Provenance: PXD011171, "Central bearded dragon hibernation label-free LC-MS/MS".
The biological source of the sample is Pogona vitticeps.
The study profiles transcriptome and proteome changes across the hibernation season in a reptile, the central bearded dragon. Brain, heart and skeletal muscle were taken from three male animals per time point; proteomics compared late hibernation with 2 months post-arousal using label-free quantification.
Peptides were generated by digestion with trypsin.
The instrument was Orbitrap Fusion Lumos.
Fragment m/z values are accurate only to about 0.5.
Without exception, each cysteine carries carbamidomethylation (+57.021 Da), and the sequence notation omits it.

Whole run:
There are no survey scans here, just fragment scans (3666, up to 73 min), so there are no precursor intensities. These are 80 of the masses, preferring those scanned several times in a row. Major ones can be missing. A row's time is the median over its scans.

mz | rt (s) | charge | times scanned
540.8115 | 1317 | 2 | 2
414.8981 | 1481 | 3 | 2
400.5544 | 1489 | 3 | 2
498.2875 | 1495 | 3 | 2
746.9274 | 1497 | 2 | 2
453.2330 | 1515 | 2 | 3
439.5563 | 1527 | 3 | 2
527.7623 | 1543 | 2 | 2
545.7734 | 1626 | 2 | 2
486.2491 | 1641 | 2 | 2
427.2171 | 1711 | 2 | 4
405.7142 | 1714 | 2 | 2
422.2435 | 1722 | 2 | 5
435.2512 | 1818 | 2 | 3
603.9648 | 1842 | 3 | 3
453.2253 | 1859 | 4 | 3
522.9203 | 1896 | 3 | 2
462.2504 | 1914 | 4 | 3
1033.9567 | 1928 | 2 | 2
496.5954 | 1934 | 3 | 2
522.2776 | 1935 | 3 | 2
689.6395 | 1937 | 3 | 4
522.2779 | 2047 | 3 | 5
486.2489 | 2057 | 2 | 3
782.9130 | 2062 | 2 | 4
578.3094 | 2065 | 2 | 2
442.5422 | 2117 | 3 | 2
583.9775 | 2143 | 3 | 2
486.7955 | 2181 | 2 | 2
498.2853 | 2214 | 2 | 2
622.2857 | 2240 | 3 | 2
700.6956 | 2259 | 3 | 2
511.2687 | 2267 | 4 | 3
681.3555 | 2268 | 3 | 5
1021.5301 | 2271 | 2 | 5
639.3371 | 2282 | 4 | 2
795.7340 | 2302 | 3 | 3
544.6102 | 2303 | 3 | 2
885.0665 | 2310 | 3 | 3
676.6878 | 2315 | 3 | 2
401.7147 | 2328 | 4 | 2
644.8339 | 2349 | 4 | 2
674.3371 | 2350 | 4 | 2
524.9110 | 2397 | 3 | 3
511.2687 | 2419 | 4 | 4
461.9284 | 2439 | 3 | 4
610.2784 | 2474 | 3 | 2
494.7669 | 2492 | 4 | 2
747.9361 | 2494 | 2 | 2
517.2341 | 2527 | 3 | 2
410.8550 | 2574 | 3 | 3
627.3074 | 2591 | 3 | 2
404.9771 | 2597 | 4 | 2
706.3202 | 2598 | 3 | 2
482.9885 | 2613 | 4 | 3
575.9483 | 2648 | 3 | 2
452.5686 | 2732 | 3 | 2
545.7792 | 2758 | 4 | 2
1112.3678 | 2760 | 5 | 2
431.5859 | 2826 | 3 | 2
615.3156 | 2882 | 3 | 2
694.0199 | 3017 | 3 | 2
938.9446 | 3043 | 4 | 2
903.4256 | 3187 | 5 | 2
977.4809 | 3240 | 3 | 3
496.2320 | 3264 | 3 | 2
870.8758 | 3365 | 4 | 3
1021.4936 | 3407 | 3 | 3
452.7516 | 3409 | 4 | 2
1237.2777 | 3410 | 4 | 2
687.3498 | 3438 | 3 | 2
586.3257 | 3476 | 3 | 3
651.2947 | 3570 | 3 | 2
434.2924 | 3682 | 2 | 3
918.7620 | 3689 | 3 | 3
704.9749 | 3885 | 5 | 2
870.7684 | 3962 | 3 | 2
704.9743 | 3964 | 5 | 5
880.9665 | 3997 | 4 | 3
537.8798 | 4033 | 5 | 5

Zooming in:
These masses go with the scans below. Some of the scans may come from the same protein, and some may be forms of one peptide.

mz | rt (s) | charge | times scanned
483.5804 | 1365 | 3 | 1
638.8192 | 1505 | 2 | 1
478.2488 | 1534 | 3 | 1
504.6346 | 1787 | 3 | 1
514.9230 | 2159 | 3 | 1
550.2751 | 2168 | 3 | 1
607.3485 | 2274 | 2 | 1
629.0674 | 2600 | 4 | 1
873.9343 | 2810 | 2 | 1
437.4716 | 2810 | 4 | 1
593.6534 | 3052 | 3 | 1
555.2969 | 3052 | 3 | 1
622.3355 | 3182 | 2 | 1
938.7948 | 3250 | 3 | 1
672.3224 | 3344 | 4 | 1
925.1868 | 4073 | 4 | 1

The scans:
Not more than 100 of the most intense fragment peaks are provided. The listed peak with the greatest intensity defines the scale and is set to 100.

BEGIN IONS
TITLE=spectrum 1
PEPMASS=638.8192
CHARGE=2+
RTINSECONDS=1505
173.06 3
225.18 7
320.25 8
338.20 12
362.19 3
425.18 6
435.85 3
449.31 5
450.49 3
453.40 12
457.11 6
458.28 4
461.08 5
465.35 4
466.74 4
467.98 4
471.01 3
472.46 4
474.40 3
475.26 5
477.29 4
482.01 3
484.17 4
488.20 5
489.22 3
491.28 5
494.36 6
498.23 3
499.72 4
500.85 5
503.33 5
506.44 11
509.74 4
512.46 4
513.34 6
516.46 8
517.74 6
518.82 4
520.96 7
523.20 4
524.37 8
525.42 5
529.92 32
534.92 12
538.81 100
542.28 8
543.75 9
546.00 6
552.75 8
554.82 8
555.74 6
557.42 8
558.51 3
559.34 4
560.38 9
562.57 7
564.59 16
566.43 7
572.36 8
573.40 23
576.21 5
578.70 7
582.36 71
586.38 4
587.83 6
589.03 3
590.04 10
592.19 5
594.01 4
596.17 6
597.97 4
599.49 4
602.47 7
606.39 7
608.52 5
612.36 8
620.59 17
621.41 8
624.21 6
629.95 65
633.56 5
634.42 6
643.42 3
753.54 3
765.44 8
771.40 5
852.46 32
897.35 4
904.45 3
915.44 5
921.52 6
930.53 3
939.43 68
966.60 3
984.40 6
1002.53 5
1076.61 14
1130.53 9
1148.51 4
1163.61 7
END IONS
Peptide matches:
1. ISHSSMQGSSKK (99%)
Marked peaks: 538.81 [y10^2]; 582.36 [y11^2]; 939.43 [y9]; 629.95 [p-H2O^2]; 529.92 [y10-H2O^2]; 852.46 [y8]; 573.40 [y11-H2O^2]; 1076.61 [y10]; 338.20 [b3]; 506.44 [y5]; 1130.53 [b11]; 765.44 [y7]; 320.25 [b3-H2O]; 1163.61 [y11]; 634.42 [y6]; 494.36 [b5-H2O]; 984.40 [b10-H2O]; 921.52 [y9-H2O]; 425.18 [b4]; 449.31 [y4]; 915.44 [b9]; 771.40 [b7]; 1002.53 [b10]; 897.35 [b9-H2O]; 362.19 [y3]; 643.42 [b6]; 173.06 [a2]

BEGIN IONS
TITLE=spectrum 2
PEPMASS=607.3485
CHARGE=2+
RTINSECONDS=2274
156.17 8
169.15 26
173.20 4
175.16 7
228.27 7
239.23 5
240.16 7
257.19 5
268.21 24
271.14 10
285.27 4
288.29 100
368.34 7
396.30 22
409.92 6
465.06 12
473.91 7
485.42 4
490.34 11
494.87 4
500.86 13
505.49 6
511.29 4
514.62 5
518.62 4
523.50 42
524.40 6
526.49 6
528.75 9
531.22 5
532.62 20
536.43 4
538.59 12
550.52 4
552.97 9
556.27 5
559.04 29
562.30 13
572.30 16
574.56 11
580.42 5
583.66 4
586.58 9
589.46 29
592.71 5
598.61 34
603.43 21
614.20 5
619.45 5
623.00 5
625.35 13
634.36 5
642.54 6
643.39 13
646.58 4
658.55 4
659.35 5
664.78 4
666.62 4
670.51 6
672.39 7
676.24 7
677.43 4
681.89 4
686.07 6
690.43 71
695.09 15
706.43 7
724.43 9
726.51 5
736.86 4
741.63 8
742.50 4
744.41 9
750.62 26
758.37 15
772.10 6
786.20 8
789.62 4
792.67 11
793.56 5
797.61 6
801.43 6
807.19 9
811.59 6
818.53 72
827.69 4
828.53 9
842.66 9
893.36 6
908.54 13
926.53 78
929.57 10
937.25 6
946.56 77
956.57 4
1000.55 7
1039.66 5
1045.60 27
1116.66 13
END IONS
Peptide matches:
1. PAVQKTVSDLR (99%)
Marked peaks: 288.29 [y2]; 926.53 [b9]; 946.56 [y8]; 818.53 [y7]; 690.43 [y6]; 523.50 [y9^2]; 598.61 [p-H2O^2]; 559.04 [y10^2]; 589.46 [y5]; 1045.60 [y9]; 169.15 [b2]; 268.21 [b3]; 396.30 [b4]; 572.30 [y5-NH3]; 1116.66 [y10]; 908.54 [b9-H2O]; 625.35 [b6]; 490.34 [y4]; 271.14 [y2-NH3]; 929.57 [y8-NH3]; 724.43 [b7]; 240.16 [a3]; 175.16 [y1]; 706.43 [b7-H2O]; 672.39 [y6-H2O]; 368.34 [a4]; 811.59 [b8]; 524.40 [b5]; 1039.66 [b10]

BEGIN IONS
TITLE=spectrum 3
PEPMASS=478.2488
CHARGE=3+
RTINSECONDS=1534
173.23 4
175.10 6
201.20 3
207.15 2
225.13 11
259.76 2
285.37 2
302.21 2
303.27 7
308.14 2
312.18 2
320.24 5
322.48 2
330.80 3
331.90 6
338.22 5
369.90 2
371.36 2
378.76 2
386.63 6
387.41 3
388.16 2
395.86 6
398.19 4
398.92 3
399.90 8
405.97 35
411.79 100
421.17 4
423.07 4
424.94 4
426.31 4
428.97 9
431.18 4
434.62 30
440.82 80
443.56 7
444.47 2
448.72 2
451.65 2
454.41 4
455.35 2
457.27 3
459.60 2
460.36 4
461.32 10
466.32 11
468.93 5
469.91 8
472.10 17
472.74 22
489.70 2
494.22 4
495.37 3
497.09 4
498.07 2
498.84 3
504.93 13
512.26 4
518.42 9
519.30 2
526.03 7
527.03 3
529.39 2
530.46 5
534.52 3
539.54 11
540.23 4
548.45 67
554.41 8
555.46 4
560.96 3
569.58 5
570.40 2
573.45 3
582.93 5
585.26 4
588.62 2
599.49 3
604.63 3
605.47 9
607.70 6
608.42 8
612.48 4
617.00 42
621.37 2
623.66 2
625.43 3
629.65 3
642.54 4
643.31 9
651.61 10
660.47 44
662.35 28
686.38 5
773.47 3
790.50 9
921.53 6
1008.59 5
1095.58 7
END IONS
Compared with scan 1, this peptide measures about 156.10 Da heavier. The peaks in common include that scan's b3 and b6. Moved by the same mass: scan 1's y3 to 518.42 (y4 here), y4 to 605.47 (y5 here), y5 to 662.35 (y6 here), y6 to 790.50 (y7 here), y7 to 921.53 (y8 here).
Peptide matches:
1. ISHSSMQGSSKKR (99%)
Marked peaks: 411.79 [y11^3]; 440.82 [y12^3]; 548.45 [y10^2]; 660.47 [y12^2]; 617.00 [y11^2]; 662.35 [y6]; 504.93 [y9^2]; 539.54 [y10-H2O^2]; 651.61 [y12-H2O^2]; 461.32 [y8^2]; 790.50 [y7]; 605.47 [y5]; 643.31 [b6]; 518.42 [y4]; 1095.58 [y10]; 303.27 [y2]; 921.53 [y8]; 175.10 [y1]; 320.24 [b3-H2O]; 1008.59 [y9]; 338.22 [b3]; 512.26 [b5]; 201.20 [b2]; 519.30 [y4 isotope]

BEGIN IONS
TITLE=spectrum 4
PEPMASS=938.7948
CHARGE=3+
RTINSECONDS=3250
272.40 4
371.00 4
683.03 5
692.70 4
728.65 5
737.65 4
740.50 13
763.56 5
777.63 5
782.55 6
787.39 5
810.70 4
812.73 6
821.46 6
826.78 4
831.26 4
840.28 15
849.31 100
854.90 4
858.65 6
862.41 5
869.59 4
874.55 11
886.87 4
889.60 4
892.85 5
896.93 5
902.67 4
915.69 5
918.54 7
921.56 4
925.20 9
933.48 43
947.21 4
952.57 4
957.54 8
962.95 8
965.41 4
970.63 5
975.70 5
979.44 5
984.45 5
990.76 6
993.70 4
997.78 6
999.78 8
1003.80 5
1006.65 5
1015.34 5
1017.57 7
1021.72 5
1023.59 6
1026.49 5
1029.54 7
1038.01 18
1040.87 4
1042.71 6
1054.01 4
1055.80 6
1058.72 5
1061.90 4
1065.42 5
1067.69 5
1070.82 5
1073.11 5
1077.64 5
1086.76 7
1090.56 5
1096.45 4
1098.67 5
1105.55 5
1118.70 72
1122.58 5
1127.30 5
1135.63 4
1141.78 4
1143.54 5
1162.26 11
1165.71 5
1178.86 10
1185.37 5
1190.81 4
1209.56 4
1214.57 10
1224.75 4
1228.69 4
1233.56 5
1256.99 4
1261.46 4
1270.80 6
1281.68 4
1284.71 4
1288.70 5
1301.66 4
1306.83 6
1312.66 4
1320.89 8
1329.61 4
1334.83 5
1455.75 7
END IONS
Peptide matches:
1. KGYFEDRRPSANCDPYAVTEALVR (90%)
Marked peaks: 849.31 [b14^2]; 1118.70 [y10]; 1038.01 [y18^2]; 740.50 [b6]; 1214.57 [b21^2]; 1178.86 [b20^2]; 1320.89 [b23^2]; 787.39 [y7]

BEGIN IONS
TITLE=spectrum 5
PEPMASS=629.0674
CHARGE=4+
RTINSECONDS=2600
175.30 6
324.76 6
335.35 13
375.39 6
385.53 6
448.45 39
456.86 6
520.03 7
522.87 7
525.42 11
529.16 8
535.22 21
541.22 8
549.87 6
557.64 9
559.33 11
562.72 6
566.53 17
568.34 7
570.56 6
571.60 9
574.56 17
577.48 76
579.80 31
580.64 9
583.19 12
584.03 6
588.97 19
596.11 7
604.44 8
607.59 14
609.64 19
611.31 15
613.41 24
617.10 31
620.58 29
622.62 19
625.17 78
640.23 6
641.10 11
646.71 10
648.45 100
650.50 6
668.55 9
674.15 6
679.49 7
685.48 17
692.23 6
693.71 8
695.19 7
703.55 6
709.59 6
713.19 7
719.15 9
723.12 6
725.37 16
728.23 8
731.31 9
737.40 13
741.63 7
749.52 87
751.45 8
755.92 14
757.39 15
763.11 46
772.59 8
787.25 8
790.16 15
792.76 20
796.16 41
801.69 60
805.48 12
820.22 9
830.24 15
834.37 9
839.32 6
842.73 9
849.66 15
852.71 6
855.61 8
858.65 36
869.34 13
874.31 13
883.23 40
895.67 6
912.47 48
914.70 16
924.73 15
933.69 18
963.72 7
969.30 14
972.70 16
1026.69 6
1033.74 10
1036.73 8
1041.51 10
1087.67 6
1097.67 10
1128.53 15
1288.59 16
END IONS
Peptide matches: unidentified

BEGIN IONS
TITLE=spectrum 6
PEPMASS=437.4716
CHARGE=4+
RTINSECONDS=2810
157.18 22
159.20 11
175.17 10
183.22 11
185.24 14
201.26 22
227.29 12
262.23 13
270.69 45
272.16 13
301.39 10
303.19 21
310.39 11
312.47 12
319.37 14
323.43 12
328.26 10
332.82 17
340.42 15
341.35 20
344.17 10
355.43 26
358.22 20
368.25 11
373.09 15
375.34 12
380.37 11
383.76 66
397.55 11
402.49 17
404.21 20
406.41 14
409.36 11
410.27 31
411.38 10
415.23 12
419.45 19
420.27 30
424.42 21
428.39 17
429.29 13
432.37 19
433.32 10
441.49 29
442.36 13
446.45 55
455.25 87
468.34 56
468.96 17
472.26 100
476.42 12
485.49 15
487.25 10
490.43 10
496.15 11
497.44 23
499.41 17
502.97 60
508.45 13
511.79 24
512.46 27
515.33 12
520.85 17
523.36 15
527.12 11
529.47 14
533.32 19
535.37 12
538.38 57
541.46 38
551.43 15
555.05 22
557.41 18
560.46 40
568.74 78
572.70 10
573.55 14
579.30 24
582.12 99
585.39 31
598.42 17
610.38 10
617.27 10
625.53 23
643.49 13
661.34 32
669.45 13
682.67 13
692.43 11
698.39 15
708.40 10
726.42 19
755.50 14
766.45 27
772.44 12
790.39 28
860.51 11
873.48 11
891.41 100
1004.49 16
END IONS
Peptide matches:
1. KGDGNISAITEKETHF (99%)
Marked peaks: 891.41 [y7]; 472.26 [b5]; 582.12 [y10^2]; 502.97 [y8^2]; 538.38 [y9^2]; 446.45 [y7^2]; 661.34 [y5]; 585.39 [b6]; 790.39 [y6]; 303.19 [y2]; 358.22 [b4]; 404.21 [y3]; 533.32 [y4]; 1004.49 [y8]

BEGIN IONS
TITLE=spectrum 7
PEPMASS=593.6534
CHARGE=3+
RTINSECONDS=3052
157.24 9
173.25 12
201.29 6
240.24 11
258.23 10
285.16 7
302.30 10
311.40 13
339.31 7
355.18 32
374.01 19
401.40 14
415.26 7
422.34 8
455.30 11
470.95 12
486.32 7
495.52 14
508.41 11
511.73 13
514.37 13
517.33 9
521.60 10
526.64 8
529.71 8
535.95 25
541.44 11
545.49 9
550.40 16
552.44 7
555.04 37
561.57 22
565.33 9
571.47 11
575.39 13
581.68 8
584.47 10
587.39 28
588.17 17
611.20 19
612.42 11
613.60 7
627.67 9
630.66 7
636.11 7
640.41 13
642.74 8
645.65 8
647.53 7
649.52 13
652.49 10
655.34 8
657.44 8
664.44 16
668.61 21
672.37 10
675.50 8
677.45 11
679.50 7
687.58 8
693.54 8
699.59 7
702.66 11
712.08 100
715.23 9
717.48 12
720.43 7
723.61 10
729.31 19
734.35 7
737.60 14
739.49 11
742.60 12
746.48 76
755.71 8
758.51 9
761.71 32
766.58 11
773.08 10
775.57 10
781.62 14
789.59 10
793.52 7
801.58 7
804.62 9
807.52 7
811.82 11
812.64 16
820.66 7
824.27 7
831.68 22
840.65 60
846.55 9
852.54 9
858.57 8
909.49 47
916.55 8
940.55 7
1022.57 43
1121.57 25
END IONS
Peptide matches:
1. VGTVSDVVLYPVKSCR (99%)
Marked peaks: 712.08 [y12^2]; 746.48 [y6]; 840.65 [y15^2]; 909.49 [y7]; 1022.57 [y8]; 761.71 [y13^2]; 1121.57 [y9]; 561.57 [y9^2]; 668.61 [y11^2]; 611.20 [y10^2]; 550.40 [y4]; 649.52 [y5]; 640.41 [b7-H2O]; 511.73 [y8^2]; 240.24 [b3-H2O]; 258.23 [b3]; 157.24 [b2 or y1-H2O]; 517.33 [b10^2]; 422.34 [y3]; 679.50 [b13^2]; 339.31 [b4-H2O]; 552.44 [y9-H2O^2]

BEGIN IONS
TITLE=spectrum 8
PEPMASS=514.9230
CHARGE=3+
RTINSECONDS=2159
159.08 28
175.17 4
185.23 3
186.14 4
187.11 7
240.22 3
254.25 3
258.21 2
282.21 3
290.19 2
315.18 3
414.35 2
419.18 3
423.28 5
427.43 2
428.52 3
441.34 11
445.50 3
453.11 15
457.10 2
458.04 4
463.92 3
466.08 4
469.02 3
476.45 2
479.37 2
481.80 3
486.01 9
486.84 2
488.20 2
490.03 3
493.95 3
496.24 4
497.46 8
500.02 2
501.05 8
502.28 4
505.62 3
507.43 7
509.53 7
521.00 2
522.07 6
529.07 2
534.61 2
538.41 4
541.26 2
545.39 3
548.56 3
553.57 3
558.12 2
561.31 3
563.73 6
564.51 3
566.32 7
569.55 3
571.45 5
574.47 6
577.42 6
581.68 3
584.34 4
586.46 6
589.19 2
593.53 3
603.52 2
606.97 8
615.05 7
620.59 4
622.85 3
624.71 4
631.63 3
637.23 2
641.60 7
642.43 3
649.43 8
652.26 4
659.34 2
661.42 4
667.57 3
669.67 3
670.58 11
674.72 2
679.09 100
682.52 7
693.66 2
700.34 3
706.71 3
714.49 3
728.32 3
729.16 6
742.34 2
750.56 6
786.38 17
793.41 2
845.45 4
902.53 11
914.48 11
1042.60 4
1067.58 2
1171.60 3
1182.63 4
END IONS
Peptide matches:
1. SVGQEKKGYFEDR (99%)
Marked peaks: 679.09 [y11^2]; 159.08 [a2]; 786.38 [y6]; 453.11 [y11^3]; 914.48 [y7]; 486.01 [y12^3]; 501.05 [b5]; 187.11 [b2]; 566.32 [y4]; 175.17 [y1]; 1042.60 [y8]; 1171.60 [y9]; 315.18 [b6^2]; 419.18 [y3]; 290.19 [y2]

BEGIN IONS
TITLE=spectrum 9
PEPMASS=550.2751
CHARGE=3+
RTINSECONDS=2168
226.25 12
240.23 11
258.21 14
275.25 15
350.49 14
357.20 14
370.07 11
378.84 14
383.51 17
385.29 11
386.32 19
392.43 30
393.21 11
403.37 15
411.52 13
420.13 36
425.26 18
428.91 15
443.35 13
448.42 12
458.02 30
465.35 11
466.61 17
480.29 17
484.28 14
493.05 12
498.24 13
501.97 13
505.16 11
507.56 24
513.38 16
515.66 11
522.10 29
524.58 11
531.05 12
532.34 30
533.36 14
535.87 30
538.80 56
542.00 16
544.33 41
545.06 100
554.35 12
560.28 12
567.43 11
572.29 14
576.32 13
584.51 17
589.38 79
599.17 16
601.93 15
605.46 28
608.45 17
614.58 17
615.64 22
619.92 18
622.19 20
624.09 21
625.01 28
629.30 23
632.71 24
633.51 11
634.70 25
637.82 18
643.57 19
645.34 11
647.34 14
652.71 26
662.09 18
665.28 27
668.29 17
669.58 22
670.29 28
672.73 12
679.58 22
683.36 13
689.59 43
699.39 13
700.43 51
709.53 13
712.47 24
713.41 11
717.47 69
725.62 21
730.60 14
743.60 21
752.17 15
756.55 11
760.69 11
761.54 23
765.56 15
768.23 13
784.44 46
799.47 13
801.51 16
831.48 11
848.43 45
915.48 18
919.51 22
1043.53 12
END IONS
Peptide matches:
1. QKKESEAMQWQQK (99%)
Marked peaks: 589.38 [y4]; 717.47 [y5]; 848.43 [y6]; 544.33 [p-H2O^3]; 458.02 [b8-H2O^2]; 392.43 [b7-H2O^2]; 919.51 [y7]; 624.09 [b10^2 or y10-H2O^2]; 801.51 [b7]; 752.17 [b12^2 or y12-H2O^2]; 403.37 [y3]; 275.25 [y2]; 531.05 [b9^2]; 385.29 [b3 or y3-H2O]

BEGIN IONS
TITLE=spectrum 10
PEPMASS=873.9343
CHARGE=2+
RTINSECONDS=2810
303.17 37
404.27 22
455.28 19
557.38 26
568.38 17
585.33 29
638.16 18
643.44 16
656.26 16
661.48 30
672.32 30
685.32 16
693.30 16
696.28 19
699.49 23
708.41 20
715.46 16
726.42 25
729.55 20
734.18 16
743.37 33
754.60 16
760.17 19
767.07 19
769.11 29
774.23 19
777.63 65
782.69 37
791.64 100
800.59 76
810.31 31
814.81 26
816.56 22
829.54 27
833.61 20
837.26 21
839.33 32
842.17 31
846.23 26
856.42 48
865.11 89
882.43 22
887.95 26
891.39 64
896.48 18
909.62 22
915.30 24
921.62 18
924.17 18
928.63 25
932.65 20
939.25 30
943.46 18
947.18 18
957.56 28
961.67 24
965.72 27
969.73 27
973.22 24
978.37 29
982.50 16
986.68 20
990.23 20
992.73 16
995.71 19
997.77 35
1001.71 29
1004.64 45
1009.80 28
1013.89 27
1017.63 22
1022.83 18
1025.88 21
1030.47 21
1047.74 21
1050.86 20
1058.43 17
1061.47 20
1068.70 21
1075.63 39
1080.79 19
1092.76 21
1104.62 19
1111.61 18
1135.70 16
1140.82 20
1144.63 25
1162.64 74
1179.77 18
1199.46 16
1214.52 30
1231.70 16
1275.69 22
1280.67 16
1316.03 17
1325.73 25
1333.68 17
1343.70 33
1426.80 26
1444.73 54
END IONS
Same neutral mass as scan 6, in a different charge state and at about the same time. Shared peaks include that scan's b6, y2, y3, y5, y7 and y8.
Peptide matches:
1. KGDGNISAITEKETHF (99%)
Marked peaks: 791.64 [b15^2]; 865.11 [p-H2O^2]; 1162.64 [y10]; 891.39 [y7]; 1444.73 [b14]; 856.42 [b9]; 1004.64 [y8]; 1075.63 [y9]; 303.17 [y2]; 1343.70 [b13]; 743.37 [b8]; 810.31 [y15^2]; 672.32 [b7]; 661.48 [y5]; 585.33 [b6]; 957.56 [b10]; 1426.80 [b14-H2O]; 557.38 [a6]; 1325.73 [b13-H2O]; 404.27 [y3]; 1275.69 [y11]; 455.28 [b5-NH3]; 568.38 [b6-NH3]

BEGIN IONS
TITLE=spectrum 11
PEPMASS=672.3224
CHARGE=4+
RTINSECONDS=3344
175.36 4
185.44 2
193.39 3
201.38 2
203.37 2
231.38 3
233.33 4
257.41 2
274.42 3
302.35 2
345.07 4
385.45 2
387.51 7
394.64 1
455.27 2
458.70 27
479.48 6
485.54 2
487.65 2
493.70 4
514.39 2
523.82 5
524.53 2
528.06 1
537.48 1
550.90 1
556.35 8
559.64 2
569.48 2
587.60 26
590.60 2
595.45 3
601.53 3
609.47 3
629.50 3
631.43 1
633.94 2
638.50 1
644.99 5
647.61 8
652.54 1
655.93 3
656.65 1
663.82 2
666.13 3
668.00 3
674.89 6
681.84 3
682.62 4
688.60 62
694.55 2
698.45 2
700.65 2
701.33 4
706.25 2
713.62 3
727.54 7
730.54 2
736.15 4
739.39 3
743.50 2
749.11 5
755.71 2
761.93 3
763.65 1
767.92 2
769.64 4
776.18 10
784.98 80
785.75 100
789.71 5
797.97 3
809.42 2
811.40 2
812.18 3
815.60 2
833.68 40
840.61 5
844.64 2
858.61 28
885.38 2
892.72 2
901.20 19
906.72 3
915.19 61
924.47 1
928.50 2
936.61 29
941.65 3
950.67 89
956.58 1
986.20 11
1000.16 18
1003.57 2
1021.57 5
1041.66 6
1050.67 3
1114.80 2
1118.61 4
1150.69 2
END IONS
Peptide matches:
1. GYFEDRRPSANCDPYAVTEALVR (99%)
Marked peaks: 950.67 [b16^2]; 784.98 [b13^2]; 688.60 [y6]; 915.19 [b15^2]; 833.68 [y15^2 or b14^2]; 858.61 [y8]; 458.70 [y4]; 587.60 [y5]; 1000.16 [b17^2]; 776.18 [b13-H2O^2]; 647.61 [b11^2]; 556.35 [b14^3]; 727.54 [b12^2]; 387.51 [y3]; 175.36 [y1]; 769.64 [y7-H2O]; 274.42 [y2]; 1050.67 [b18^2]; 1150.69 [b20^2]; 569.48 [y5-H2O]

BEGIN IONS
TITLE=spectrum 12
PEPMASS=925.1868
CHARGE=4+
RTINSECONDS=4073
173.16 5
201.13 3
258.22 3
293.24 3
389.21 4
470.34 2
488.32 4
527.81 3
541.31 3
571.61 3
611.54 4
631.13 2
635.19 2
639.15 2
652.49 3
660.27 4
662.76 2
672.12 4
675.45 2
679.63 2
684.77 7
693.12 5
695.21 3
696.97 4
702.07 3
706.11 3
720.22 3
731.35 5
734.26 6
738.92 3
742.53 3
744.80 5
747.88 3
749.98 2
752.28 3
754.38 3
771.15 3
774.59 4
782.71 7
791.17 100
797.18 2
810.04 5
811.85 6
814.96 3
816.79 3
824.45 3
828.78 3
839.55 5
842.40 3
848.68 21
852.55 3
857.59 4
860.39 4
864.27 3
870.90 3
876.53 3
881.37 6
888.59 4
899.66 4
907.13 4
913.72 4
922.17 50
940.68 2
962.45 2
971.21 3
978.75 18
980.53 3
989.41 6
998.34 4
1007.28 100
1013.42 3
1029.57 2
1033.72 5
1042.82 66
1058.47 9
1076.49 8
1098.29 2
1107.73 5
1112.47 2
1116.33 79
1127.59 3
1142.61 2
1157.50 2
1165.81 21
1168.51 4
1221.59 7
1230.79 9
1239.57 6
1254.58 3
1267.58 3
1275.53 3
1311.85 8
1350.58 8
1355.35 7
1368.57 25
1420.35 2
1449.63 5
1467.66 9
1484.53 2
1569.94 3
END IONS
Peptide matches:
1. TVGMVAGDEESYEVFAGLFDPVIEERHNGYNPR (99%)
Marked peaks: 791.17 [y13^2]; 1007.28 [y17^2]; 1116.33 [y19^2]; 1042.82 [y18^2]; 922.17 [y15^2]; 1368.57 [b13]; 848.68 [y14^2]; 1165.81 [y20^2]; 978.75 [y16^2]; 1058.47 [b11-H2O]; 1467.66 [b14]; 1076.49 [b11]; 1350.58 [b13-H2O]; 1311.85 [y22^2]; 1355.35 [y23^2]; 989.41 [b10]; 1239.57 [b12]; 1449.63 [b14-H2O]; 731.35 [b8]; 173.16 [a2]; 860.39 [b9]; 389.21 [b4]; 488.32 [b5]; 541.31 [b6-H2O]; 258.22 [b3]; 842.40 [b9-H2O]; 201.13 [b2]; 1254.58 [y10-NH3]; 1142.61 [y9]

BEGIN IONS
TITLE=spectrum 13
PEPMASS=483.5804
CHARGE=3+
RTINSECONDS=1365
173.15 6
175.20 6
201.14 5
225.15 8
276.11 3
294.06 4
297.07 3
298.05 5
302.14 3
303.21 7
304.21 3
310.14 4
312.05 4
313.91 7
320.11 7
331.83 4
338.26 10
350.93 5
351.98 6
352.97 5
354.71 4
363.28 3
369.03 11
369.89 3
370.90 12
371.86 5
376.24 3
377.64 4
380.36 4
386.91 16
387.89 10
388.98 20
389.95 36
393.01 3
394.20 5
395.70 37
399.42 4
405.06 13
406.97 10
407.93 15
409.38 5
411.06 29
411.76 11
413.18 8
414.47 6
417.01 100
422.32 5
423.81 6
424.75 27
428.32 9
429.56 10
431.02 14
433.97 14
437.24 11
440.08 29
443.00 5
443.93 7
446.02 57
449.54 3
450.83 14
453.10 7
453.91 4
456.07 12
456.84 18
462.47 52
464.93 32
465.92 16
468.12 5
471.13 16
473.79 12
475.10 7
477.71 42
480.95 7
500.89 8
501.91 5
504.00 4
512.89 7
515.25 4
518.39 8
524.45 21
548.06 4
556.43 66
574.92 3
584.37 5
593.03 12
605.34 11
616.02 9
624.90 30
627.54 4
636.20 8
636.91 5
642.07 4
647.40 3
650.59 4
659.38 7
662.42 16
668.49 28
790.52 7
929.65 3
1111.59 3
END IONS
Relative to scan 3, the neutral mass is about 15.99 Da heavier. The peaks in common include scan 3's y5. Moved by the same mass, divided by the ion's charge: that scan's y10^2 to 556.43, y11^2 to 624.90, y11^3 to 417.01, y12^2 to 668.49, y12^3 to 446.02.
Peptide matches:
1. ISHSSM[Oxidation]QGSSKKR (99%)
Marked peaks: 417.01 [y11^3]; 556.43 [y10^2]; 446.02 [y12^3]; 477.71 [p-H2O^3]; 395.70 [y7^2]; 624.90 [y11^2]; 668.49 [y12^2]; 431.02 [y3]; 605.34 [y5]; 406.97 [b4-H2O]; 413.18 [y3-H2O]

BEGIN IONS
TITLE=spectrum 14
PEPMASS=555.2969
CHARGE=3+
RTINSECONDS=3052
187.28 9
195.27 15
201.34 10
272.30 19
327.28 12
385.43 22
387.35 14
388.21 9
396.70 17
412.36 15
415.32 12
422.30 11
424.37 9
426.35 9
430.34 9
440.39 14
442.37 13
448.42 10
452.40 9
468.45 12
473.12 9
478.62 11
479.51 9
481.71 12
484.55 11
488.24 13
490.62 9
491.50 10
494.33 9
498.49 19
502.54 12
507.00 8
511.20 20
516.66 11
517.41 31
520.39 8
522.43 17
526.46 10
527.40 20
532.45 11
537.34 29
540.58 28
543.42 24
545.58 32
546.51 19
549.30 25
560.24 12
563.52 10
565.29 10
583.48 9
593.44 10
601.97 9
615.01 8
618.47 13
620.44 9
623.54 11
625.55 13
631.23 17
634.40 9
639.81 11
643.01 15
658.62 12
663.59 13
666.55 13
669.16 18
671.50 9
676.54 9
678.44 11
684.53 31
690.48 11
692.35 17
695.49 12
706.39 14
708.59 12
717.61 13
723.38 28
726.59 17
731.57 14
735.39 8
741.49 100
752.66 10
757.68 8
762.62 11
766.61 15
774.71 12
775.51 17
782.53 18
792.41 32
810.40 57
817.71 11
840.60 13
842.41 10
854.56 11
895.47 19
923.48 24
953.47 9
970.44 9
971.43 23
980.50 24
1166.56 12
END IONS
Peptide matches:
1. TYRSGGTSLGEGLLPR (99%)
Marked peaks: 741.49 [y7]; 810.40 [b8]; 792.41 [b8-H2O]; 684.53 [y6]; 723.38 [b7]; 923.48 [b9]; 980.50 [b10]; 385.43 [y3]; 498.49 [y4]; 272.30 [y2]; 706.39 [b7-NH3]; 1166.56 [b12]; 854.56 [y8]; 565.29 [b5]

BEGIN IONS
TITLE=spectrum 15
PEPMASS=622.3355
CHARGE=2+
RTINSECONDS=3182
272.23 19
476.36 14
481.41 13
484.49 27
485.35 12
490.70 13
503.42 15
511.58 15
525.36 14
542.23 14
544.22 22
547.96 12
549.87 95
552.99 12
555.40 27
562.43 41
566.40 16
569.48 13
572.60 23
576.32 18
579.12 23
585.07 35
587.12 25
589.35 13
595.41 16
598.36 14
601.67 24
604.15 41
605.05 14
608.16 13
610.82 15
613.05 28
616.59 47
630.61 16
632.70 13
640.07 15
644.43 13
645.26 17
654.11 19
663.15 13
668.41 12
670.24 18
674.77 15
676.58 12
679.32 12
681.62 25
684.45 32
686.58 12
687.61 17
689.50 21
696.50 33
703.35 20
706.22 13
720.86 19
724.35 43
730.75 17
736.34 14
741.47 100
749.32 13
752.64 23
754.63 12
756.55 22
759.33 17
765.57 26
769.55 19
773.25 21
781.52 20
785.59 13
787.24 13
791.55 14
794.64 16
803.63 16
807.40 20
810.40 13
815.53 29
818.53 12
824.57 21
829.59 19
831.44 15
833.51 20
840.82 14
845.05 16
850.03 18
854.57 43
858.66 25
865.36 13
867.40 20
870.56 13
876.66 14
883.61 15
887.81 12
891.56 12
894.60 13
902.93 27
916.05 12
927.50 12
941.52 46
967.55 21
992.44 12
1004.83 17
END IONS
Compared with scan 14, this peptide measures about 420.21 Da lighter. Shared peaks include scan 14's y2, y6, y7 and y8.
Peptide matches:
1. SGGTSLGEGLLPR (99%)
Marked peaks: 741.47 [y7]; 941.52 [y9]; 854.57 [y8]; 684.45 [y6]; 555.40 [y5]; 272.23 [y2]

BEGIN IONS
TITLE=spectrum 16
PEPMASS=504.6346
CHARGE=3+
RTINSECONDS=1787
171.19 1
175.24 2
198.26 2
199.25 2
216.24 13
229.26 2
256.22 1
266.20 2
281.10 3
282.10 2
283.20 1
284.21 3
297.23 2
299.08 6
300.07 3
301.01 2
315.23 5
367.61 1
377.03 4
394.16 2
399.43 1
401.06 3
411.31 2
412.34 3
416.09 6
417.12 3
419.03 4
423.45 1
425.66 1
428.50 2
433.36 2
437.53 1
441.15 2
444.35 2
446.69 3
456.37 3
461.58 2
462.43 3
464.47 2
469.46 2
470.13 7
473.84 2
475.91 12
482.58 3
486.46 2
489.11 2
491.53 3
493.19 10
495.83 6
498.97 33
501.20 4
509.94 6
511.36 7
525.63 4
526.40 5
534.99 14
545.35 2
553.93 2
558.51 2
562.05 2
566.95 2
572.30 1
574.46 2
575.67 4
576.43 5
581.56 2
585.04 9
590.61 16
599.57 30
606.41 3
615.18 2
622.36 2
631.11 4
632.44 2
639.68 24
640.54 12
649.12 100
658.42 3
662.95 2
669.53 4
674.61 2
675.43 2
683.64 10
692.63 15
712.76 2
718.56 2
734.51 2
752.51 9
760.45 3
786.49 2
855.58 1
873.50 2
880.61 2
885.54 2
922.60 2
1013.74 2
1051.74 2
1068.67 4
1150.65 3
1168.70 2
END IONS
Peptide matches: no confident match

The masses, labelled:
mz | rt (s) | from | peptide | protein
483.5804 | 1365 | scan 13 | ISHSSM[Oxidation]QGSSKKR | LMNA
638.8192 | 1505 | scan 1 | ISHSSMQGSSKK | LMNA
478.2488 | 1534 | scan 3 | ISHSSMQGSSKKR | LMNA
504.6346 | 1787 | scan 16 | unlabelled | -
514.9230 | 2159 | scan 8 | SVGQEKKGYFEDR | GLUL
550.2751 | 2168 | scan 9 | QKKESEAMQWQQK | MSN
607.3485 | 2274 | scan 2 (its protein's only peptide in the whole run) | PAVQKTVSDLR | ATP8A1 (rests on one peptide)
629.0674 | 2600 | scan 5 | unlabelled | -
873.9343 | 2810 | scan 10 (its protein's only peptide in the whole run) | KGDGNISAITEKETHF | SLC6A11 (rests on one peptide)
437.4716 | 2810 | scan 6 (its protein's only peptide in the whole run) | KGDGNISAITEKETHF | SLC6A11 (rests on one peptide)
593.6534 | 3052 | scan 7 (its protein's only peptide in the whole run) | VGTVSDVVLYPVKSCR | Mitochondrial amidoxime reducing component 2-like (A0A6J0T0T0) (rests on one peptide)
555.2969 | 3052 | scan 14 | TYRSGGTSLGEGLLPR | LMNA
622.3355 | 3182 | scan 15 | SGGTSLGEGLLPR | LMNA
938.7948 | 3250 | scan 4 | KGYFEDRRPSANCDPYAVTEALVR | GLUL
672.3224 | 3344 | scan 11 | GYFEDRRPSANCDPYAVTEALVR | GLUL
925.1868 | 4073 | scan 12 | TVGMVAGDEESYEVFAGLFDPVIEERHNGYNPR | CKMT1A

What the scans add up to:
- Scans 1, 3, 13, 14 and 15: 4 peptides of Lamin isoform X1 (LMNA, A0ABM5F3T8). These scans cover residues 483-495 and 705-720 of its 740 residues.
- Scans 4, 8 and 11: 3 peptides of Glutamine synthetase (GLUL, A0A6J0TCX9). These scans cover residues 328-357 of its 373 residues.